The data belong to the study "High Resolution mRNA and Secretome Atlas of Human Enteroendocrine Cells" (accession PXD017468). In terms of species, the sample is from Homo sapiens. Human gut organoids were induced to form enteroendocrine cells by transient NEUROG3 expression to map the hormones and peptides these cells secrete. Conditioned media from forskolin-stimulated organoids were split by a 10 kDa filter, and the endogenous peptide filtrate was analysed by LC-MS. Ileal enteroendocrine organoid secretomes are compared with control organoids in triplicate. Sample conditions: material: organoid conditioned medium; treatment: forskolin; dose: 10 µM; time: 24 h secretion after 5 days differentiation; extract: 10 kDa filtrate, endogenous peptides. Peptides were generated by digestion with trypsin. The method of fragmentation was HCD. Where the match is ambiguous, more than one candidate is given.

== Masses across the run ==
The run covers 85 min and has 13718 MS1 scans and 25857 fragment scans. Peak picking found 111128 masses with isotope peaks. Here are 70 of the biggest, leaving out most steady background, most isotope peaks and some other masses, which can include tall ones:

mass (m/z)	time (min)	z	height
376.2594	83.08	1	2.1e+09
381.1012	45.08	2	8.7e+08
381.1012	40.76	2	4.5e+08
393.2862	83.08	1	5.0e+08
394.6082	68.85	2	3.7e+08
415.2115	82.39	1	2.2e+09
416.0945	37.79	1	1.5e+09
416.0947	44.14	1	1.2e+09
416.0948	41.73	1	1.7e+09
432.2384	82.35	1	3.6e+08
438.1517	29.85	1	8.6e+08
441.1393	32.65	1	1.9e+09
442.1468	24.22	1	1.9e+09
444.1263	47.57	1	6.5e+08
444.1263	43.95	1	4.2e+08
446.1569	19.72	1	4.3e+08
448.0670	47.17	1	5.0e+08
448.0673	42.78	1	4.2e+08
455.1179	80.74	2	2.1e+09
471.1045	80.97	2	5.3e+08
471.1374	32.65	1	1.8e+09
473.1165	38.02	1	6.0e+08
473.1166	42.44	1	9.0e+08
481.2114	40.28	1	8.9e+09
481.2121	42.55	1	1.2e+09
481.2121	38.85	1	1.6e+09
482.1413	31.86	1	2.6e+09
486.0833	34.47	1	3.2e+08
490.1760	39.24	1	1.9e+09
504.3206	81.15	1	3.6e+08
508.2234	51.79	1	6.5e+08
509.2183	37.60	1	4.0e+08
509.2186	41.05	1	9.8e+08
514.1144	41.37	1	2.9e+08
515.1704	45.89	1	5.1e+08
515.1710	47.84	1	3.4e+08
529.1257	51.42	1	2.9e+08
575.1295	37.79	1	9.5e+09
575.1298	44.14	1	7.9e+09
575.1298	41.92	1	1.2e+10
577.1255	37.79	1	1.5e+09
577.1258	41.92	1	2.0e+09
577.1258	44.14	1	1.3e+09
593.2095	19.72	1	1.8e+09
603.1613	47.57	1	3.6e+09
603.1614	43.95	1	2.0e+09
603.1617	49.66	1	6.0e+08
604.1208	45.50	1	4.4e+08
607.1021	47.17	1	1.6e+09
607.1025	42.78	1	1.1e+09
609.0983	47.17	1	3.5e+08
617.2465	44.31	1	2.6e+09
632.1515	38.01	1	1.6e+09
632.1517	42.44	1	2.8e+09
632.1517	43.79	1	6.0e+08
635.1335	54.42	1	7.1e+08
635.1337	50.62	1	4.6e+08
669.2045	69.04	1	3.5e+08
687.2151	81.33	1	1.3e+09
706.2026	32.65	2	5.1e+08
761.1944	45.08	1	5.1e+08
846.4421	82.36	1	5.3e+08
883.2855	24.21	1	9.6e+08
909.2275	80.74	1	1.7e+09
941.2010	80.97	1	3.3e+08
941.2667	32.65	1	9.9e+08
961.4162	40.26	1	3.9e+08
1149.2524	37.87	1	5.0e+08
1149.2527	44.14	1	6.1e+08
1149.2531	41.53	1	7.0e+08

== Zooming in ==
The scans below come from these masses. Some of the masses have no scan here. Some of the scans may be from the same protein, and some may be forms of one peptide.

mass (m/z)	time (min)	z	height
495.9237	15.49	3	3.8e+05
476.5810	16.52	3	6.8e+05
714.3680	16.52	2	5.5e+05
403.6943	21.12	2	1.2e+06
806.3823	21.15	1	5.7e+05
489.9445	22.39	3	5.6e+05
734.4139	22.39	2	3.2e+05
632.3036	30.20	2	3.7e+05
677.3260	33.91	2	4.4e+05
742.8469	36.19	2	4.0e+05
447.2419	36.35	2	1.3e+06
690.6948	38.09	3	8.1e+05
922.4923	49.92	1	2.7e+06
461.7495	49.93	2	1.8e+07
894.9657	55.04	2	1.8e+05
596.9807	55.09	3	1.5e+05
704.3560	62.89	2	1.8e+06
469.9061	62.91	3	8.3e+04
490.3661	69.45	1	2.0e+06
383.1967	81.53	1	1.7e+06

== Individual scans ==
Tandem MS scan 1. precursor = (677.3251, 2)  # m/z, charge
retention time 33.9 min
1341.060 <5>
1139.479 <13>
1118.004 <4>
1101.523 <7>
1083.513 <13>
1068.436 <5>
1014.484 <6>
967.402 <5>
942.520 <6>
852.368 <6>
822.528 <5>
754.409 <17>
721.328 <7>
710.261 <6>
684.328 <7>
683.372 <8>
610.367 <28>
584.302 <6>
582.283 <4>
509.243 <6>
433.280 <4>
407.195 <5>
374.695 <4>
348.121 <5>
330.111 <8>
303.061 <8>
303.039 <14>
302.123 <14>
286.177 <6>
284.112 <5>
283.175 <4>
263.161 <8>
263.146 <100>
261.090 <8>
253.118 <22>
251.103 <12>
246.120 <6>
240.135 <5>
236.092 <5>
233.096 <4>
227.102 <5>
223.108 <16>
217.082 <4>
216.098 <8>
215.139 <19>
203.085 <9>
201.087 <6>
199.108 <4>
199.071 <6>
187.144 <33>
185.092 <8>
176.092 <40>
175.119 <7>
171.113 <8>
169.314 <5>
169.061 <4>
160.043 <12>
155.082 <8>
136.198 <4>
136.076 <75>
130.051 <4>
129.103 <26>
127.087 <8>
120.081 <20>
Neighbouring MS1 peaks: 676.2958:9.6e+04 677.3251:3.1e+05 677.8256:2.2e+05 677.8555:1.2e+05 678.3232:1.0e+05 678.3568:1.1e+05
Possible identities:
1) TPGKEAVAMESYA, good
From: T-complex protein 1 subunit beta (CCT2, P78371)
What each peak is: 136.08 imm Y | 253.12 y2+ | 754.41 b8+ | 1083.51 b11-H2O+ | 171.11 a2+ | 683.37 b7+ | 330.11 internal-MES-H2O | 1101.52 b11+ | 1014.48 b10+ | 584.30 b6+ | 348.12 internal-MES | 199.11 b2+ | 283.18 internal-PGK

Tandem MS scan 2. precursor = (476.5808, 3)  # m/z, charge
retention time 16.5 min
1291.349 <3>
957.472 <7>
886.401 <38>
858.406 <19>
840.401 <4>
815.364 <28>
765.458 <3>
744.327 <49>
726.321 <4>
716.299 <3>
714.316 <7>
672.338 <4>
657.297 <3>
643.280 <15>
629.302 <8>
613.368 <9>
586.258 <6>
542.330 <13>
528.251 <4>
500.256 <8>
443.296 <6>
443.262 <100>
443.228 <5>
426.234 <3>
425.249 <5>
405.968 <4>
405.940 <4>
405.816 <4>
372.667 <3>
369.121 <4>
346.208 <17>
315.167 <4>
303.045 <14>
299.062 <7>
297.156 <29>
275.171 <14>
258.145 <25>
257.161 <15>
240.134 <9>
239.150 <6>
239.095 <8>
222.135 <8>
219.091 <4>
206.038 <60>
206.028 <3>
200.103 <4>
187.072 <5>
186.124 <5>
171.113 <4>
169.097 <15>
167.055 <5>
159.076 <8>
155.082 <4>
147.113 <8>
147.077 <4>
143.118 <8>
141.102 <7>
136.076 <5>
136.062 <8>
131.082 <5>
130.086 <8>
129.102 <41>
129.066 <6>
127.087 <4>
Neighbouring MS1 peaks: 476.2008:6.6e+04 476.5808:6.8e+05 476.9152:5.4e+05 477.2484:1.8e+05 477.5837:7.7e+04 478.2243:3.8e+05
Possible identities:
1) TGGRGAEDAAVPAQK, firm
From: von Willebrand factor A domain-containing protein 2 (VWA2, Q5GFL6)
What each peak is: 443.26 y4+ | 744.33 b8+ | 129.10 y1-H2O+ | 886.40 b10+ | 297.16 internal-PAQ | 815.36 b9+ | 258.15 y2-NH3+ | 858.41 a10+ | 346.21 y3+ | 169.10 internal-PA | 257.16 y2-H2O+ | 275.17 y2+ | 542.33 y5+ | 613.37 y6+ | 143.12 internal-AV-CO | 130.09 y1-NH3+ | 147.11 y1+ | 222.14 y4++ | 500.26 b6+ | 629.30 b7+ | 159.08 b2+ | 141.10 internal-PA-CO | 129.07 internal-GA | 131.08 a2+ | 187.07 internal-DA | 425.25 y4-H2O+ | 171.11 internal-AV | 200.10 internal-AQ | 726.32 b8-H2O+ | 426.23 y4-NH3+ | 372.67 b8++

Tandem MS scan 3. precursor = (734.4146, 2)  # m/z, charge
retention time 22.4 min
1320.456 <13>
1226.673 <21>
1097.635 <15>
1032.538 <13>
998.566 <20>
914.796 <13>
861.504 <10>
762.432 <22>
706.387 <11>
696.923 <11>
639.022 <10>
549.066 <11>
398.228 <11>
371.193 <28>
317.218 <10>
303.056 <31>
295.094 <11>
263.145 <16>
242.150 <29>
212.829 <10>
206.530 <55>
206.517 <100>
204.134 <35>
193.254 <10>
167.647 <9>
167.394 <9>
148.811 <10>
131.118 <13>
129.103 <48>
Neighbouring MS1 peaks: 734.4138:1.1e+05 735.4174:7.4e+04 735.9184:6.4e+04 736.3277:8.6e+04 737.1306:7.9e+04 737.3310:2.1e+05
Possible identities:
1) LQEVHVSKETIGK, firm
From: von Willebrand factor A domain-containing protein 2 (VWA2, Q5GFL6)
What each peak is: 129.10 y1-H2O+ | 204.13 y2+ | 242.15 b2+ | 371.19 b3+ | 762.43 y7+ | 1226.67 y11+ | 998.57 y9+ | 1097.64 y10+ | 1032.54 b9-H2O+ | 706.39 b6+ | 861.50 y8+ | 317.22 y3+

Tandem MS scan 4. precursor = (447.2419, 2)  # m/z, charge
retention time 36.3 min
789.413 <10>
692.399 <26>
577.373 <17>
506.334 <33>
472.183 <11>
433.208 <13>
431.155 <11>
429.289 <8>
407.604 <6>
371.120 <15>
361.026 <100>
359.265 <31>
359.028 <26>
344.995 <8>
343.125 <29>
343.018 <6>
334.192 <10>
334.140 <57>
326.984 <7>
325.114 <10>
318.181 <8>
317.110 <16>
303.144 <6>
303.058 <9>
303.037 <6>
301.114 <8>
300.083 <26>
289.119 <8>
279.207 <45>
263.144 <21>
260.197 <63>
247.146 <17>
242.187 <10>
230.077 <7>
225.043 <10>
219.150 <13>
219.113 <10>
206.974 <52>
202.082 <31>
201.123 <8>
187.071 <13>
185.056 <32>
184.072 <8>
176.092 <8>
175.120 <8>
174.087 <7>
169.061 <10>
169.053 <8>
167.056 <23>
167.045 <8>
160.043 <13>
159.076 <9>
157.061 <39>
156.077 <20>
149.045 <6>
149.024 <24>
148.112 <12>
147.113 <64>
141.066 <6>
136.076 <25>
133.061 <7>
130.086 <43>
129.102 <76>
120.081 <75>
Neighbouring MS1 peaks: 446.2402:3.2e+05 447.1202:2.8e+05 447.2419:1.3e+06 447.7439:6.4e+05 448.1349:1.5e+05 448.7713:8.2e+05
Possible identities:
1) SNDAFVLK, firm
From: Gelsolin (GSN, P06396)
What each peak is: 129.10 y1-H2O+ | 120.08 imm F | 147.11 y1+ | 260.20 y2+ | 334.14 internal-DAF | 130.09 y1-NH3+ | 506.33 y4+ | 185.06 b2-NH3+ | 202.08 b2+ | 359.27 y3+ | 300.08 b3-NH3+ | 692.40 y6+ | 577.37 y5+ | 317.11 b3+ | 371.12 b4-NH3+ | 433.21 internal-DAFV | 789.41 y7-NH3+ | 242.19 y2-H2O+ | 184.07 b2-H2O+ | 318.18 internal-AFV | 301.11 internal-NDA | 174.09 a2+

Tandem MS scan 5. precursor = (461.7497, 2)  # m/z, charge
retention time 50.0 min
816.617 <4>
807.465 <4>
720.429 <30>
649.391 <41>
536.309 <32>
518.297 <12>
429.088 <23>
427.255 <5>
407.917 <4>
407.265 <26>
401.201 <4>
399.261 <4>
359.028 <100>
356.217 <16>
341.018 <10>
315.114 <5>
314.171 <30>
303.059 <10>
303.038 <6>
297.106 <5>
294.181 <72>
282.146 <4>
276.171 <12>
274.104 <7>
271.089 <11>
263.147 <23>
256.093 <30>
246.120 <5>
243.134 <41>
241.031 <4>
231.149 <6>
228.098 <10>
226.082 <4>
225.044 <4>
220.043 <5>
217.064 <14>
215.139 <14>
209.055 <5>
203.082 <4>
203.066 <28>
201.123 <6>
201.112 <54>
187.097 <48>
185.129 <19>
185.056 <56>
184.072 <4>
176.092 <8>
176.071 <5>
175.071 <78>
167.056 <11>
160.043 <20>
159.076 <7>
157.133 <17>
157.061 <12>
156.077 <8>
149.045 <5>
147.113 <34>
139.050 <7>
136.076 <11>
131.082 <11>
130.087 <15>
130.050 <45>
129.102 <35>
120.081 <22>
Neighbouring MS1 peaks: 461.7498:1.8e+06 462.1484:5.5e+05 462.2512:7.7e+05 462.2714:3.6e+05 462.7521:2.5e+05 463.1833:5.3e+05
Possible identities:
1) DSALEIFK, firm
From: Transforming growth factor-beta-induced protein ig-h3 (TGFBI, Q15582)
What each peak is: 175.07 a2+ | 294.18 y2+ | 185.06 b2-H2O+ | 649.39 y5+ | 243.13 internal-LE | 129.10 y1-H2O+ | 147.11 y1+ | 536.31 y4+ | 314.17 internal-ALE | 720.43 y6+ | 256.09 b3-H2O+ | 203.07 b2+ | 407.27 y3+ | 120.08 imm F | 185.13 internal-AL | 157.13 internal-AL-CO | 356.22 internal-LEI | 130.09 y1-NH3+ | 215.14 internal-LE-CO | 276.17 y2-H2O+ | 518.30 y4-H2O+ | 131.08 internal-SA-CO | 274.10 b3+ | 159.08 internal-SA | 427.26 internal-ALEI | 401.20 internal-SALE | 807.47 y7+

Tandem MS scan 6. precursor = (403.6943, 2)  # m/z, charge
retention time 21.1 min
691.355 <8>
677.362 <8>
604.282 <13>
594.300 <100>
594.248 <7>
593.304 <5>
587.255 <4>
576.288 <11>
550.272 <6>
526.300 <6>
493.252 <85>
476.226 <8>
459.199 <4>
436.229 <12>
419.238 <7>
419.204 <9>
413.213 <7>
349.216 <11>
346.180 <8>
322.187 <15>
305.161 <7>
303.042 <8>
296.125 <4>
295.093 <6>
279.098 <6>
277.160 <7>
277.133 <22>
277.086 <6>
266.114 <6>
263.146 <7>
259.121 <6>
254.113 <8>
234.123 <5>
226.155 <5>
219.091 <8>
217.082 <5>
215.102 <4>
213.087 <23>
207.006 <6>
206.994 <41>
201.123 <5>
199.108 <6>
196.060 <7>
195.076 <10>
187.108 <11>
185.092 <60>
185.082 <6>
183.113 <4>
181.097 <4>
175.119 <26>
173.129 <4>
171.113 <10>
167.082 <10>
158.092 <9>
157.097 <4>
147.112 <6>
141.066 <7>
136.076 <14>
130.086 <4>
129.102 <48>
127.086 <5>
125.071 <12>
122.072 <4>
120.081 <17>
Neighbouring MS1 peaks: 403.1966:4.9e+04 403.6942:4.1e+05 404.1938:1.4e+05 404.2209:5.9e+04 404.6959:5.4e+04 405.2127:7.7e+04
Possible identities:
1) DPTGNFR, firm
From: Vesicular integral-membrane protein VIP36 (LMAN2, Q12907)
What each peak is: 594.30 y5+ | 493.25 y4+ | 185.09 a2+ | 175.12 y1+ | 213.09 b2+ | 120.08 imm F | 322.19 y2+ | 436.23 y3+ | 576.29 y5-H2O+ | 195.08 b2-H2O+ | 171.11 internal-PT-CO | 419.20 y3-NH3+ | 158.09 y1-NH3+ | 346.18 y6++ | 691.36 y6+ | 476.23 y4-NH3+ | 305.16 y2-NH3+ | 199.11 internal-PT | 296.13 b3-H2O+ | 181.10 internal-PT-H2O

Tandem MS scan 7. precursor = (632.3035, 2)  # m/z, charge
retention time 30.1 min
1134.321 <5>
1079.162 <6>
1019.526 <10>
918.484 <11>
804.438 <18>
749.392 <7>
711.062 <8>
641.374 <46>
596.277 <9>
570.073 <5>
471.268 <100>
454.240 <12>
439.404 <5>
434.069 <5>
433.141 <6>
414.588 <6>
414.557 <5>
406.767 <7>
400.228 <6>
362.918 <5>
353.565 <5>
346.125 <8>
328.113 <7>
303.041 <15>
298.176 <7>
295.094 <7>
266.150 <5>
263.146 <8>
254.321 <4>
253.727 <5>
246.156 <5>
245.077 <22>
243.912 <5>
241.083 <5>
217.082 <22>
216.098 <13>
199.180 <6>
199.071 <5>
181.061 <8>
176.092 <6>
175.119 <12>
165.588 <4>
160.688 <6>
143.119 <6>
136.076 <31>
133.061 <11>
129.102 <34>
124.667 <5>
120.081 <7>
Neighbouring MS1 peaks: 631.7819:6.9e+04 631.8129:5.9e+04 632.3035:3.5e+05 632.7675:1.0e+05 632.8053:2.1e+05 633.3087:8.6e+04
Possible identities:
1) DETNYGIPQRA, firm
From: Small ribosomal subunit protein RACK1 (RACK1, P63244)
What each peak is: 471.27 y4+ | 641.37 y6+ | 136.08 imm Y | 245.08 b2+ | 217.08 a2+ | 804.44 y7+ | 216.10 internal-TN | 454.24 y4-NH3+ | 918.48 y8+ | 1019.53 y9+ | 346.13 b3+ | 328.11 b3-H2O+ | 246.16 y2+

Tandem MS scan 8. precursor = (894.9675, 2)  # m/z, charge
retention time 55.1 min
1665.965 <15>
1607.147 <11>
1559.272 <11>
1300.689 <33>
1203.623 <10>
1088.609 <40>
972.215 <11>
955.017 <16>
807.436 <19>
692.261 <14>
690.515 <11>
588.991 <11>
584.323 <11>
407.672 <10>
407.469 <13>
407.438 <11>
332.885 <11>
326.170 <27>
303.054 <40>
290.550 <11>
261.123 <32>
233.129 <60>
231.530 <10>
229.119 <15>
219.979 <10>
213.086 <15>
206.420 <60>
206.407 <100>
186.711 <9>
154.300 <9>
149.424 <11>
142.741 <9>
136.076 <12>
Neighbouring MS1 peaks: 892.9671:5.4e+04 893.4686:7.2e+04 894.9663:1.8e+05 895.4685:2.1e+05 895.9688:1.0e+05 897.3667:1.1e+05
Possible identities:
1) DLPYPDPAIAQFSVQK, good
From: Heat shock 70 kDa protein 4 (HSPA4, P34932)
What each peak is: 1088.61 y10+ | 1300.69 y12+ | 326.17 b3+ | 807.44 y7+ | 229.12 b2+ | 136.08 imm Y

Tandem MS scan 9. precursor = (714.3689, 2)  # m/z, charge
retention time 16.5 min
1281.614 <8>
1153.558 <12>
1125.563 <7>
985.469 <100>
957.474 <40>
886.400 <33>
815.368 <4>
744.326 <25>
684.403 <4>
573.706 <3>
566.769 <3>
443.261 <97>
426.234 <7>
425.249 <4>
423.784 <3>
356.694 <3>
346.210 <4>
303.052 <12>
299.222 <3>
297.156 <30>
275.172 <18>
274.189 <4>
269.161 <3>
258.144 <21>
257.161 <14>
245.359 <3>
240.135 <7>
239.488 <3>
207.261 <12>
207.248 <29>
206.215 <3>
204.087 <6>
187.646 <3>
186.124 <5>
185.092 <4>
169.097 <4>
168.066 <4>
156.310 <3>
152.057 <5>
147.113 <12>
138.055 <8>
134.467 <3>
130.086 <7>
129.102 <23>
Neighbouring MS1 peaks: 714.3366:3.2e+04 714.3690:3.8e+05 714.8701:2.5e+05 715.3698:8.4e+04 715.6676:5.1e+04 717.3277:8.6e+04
Same neutral mass as scan 2, in a different charge state and at about the same time. Shared peaks include that scan's b8+, b9+, b10+, y1+, y2+, y3+ and y4+.
Possible identities:
1) TGGRGAEDAAVPAQK, firm
From: von Willebrand factor A domain-containing protein 2 (VWA2, Q5GFL6)
What each peak is: 985.47 b11+ | 443.26 y4+ | 957.47 a11+ | 886.40 b10+ | 297.16 internal-PAQ | 744.33 b8+ | 129.10 y1-H2O+ | 258.14 y2-NH3+ | 275.17 y2+ | 257.16 y2-H2O+ | 147.11 y1+ | 1153.56 b13+ | 1281.61 b14+ | 1125.56 a13+ | 426.23 y4-NH3+ | 130.09 y1-NH3+ | 346.21 y3+ | 815.37 b9+ | 169.10 internal-PA | 684.40 y7+ | 425.25 y4-H2O+

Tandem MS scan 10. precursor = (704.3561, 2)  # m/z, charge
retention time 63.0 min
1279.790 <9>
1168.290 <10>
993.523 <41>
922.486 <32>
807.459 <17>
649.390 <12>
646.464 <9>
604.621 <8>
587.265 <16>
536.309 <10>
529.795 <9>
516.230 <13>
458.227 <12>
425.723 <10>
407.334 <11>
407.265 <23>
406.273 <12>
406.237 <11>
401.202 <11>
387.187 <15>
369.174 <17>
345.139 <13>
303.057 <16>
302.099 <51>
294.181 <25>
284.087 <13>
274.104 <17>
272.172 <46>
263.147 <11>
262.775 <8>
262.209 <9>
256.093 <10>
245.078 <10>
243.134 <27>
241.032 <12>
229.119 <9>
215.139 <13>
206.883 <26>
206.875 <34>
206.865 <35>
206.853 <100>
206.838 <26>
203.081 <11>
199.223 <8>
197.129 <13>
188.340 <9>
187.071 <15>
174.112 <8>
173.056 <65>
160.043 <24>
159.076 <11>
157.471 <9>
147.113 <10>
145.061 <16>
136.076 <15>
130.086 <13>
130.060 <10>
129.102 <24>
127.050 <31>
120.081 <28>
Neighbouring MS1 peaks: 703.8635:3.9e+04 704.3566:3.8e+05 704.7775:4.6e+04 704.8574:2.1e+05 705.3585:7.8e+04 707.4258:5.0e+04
Compared with scan 5, the neutral mass is about 485.21 Da heavier. The peaks in common include scan 5's y1+, y2+, y3+, y4+, y5+ and y7+.
Possible identities:
1) GDELADSALEIFK, firm
From: Transforming growth factor-beta-induced protein ig-h3 (TGFBI, Q15582)
What each peak is: 173.06 b2+ | 302.10 b3+ | 993.52 y9+ | 922.49 y8+ | 120.08 imm F | 294.18 y2+ | 129.10 y1-H2O+ | 407.27 y3+ | 274.10 a3+ | 807.46 y7+ | 145.06 a2+ | 387.19 internal-LADS | 345.14 internal-ADSA | 284.09 b3-H2O+ | 130.09 y1-NH3+ | 649.39 y5+ | 401.20 internal-SALE | 536.31 y4+ | 147.11 y1+

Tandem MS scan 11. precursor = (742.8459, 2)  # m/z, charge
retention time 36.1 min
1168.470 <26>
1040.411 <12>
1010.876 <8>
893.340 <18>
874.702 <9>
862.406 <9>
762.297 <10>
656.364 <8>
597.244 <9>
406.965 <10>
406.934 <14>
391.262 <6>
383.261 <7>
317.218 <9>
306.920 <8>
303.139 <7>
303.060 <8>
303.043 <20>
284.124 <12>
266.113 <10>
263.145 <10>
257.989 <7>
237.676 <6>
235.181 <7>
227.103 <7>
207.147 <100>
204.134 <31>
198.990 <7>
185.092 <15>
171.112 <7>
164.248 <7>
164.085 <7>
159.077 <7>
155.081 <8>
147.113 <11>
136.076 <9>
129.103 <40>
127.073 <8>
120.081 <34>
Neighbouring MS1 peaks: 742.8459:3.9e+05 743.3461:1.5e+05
Possible identities:
1) SSSRDDNMFQIGK, firm
From: Activated RNA polymerase II transcriptional coactivator p15 (SUB1, P53999)
What each peak is: 129.10 y1-H2O+ | 120.08 imm F | 204.13 y2+ | 1168.47 b10+ | 893.34 b8+ | 1040.41 b9+ | 147.11 y1+ | 762.30 b7+ | 317.22 y3+

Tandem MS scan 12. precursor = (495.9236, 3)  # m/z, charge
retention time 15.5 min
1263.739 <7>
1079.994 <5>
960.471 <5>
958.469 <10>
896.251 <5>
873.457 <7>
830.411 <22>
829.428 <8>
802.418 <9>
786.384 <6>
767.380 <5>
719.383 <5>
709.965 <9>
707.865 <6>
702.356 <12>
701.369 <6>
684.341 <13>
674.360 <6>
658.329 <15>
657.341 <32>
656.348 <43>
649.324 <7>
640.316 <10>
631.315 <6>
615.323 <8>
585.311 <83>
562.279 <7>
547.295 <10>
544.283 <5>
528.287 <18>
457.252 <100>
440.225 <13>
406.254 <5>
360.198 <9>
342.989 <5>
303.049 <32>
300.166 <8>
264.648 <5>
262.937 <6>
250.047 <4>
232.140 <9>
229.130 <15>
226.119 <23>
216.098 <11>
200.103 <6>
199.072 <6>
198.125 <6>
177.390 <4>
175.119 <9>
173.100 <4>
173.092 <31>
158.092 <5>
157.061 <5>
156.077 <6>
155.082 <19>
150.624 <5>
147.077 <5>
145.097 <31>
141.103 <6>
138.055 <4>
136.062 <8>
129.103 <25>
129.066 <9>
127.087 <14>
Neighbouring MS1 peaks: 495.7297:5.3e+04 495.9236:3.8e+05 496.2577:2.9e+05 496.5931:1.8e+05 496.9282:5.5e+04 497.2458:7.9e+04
Possible identities:
1) ATASRGASQAGAPQGR, firm
From: Gelsolin (GSN, P06396)
What each peak is: 457.25 y4+ | 585.31 y6+ | 656.35 y7+ | 657.34 y14++ | 145.10 a2+ | 173.09 b2+ | 226.12 b3-H2O+ | 830.41 b9+ | 155.08 b2-H2O+ | 528.29 y5+ | 229.13 y4++ | 684.34 b8-H2O+ | 440.23 y4-NH3+ | 702.36 b8+ | 216.10 internal-SQ | 958.47 b11+ | 232.14 y2+ | 129.07 internal-GA | 360.20 y3+ | 175.12 y1+ | 802.42 a9+ | 615.32 b7+ | 200.10 internal-QA | 707.87 y15++ | 674.36 a8+ | 767.38 y8-NH3+ | 544.28 b6+ | 158.09 y1-NH3+ | 264.65 y5++

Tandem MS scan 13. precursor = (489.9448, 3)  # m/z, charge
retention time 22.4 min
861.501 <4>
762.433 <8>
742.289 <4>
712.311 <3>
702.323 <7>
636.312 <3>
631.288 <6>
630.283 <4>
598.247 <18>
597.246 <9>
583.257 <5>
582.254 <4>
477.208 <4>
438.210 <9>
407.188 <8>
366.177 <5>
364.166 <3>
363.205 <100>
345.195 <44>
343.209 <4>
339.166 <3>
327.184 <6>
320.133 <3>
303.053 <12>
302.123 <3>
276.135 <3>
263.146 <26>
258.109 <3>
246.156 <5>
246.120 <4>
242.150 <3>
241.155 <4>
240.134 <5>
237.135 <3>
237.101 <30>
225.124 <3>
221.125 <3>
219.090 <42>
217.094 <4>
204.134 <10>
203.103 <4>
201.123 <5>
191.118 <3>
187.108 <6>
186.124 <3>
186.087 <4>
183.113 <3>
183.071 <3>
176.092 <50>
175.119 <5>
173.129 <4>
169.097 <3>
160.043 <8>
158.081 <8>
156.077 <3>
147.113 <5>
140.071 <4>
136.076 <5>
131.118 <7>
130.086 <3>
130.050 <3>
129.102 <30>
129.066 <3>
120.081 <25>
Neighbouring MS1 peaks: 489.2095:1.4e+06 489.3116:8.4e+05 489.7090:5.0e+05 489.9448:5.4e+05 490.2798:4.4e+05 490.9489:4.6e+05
The same neutral mass as scan 3, in a different charge state and at about the same time. Recurring here: scan 3's b2+, y2+, y7+ and y8+.
Possible identities:
1) LQEVHVSKETIGK, fair
From: von Willebrand factor A domain-containing protein 2 (VWA2, Q5GFL6), if the peptide is right
What each peak is: 129.10 y1-H2O+ | 204.13 y2+ | 762.43 y7+ | 187.11 y2-NH3+ | 147.11 y1+ | 201.12 y4-NH3++ | 861.50 y8+ | 130.09 y1-NH3+ | 242.15 b2+ | 225.12 b2-NH3+ | 186.12 y2-H2O+

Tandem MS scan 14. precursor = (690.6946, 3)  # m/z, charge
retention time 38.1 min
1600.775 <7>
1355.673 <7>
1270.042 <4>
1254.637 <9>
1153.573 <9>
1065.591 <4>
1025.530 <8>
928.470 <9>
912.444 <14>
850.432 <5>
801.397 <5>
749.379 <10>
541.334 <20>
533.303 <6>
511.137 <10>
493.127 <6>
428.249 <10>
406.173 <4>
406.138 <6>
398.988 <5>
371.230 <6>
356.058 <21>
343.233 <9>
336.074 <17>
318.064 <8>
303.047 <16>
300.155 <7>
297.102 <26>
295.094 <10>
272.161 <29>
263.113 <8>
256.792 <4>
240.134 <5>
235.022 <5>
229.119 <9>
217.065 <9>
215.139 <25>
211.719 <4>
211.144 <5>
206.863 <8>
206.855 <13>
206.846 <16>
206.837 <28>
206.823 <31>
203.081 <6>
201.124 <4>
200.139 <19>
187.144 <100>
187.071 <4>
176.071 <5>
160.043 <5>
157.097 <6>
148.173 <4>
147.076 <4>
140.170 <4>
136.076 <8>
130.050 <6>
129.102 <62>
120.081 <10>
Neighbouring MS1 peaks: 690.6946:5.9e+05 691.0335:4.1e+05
Possible identities:
1) TLGVVGSTTTQLYTDRTEK, firm
From: Transforming growth factor-beta-induced protein ig-h3 (TGFBI, Q15582)
What each peak is: 187.14 a2+ | 129.10 y1-H2O+ | 272.16 b3+ | 215.14 b2+ | 912.44 y7+ | 749.38 y6+ | 343.23 a4+ | 1254.64 y10+ | 1153.57 y9+ | 928.47 y17++ | 1025.53 y8+ | 136.08 imm Y | 1355.67 y11+ | 1600.78 y14+ | 371.23 b4+ | 533.30 y4+ | 850.43 y15++

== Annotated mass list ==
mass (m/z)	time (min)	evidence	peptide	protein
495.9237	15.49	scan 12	ATASRGASQAGAPQGR	GSN
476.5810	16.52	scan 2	TGGRGAEDAAVPAQK	VWA2
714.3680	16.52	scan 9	TGGRGAEDAAVPAQK	VWA2
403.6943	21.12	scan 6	DPTGNFR	LMAN2
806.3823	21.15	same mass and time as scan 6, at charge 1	DPTGNFR	LMAN2
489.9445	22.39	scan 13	LQEVHVSKETIGK (uncertain)	VWA2, if the peptide is right
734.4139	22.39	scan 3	LQEVHVSKETIGK	VWA2
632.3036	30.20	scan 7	DETNYGIPQRA	RACK1
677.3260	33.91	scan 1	TPGKEAVAMESYA	CCT2
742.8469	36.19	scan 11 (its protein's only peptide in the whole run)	SSSRDDNMFQIGK	SUB1 (rests on one peptide)
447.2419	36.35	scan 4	SNDAFVLK	GSN
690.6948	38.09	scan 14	TLGVVGSTTTQLYTDRTEK	TGFBI
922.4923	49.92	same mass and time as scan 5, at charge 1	DSALEIFK	TGFBI
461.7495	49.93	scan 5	DSALEIFK	TGFBI
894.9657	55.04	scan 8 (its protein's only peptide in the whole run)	DLPYPDPAIAQFSVQK	HSPA4 (rests on one peptide)
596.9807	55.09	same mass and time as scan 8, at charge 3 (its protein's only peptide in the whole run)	DLPYPDPAIAQFSVQK	HSPA4 (rests on one peptide)
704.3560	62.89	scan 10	GDELADSALEIFK	TGFBI
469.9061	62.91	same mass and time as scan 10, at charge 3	GDELADSALEIFK	TGFBI
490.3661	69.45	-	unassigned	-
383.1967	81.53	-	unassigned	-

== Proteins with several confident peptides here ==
- Scans 2, 3 and 9: 2 peptides of von Willebrand factor A domain-containing protein 2 (VWA2, Q5GFL6). These scans cover residues 24-36 and 640-654 of its 755 residues. Scan 13 may belong here too.
- Scans 4 and 12: 2 peptides of Gelsolin (GSN, P06396). These scans cover residues 28-43 and 590-597 of its 782 residues.
- Scans 5, 10 and 14: 3 peptides of Transforming growth factor-beta-induced protein ig-h3 (TGFBI, Q15582). These scans cover residues 109-127 and 643-655 of its 683 residues.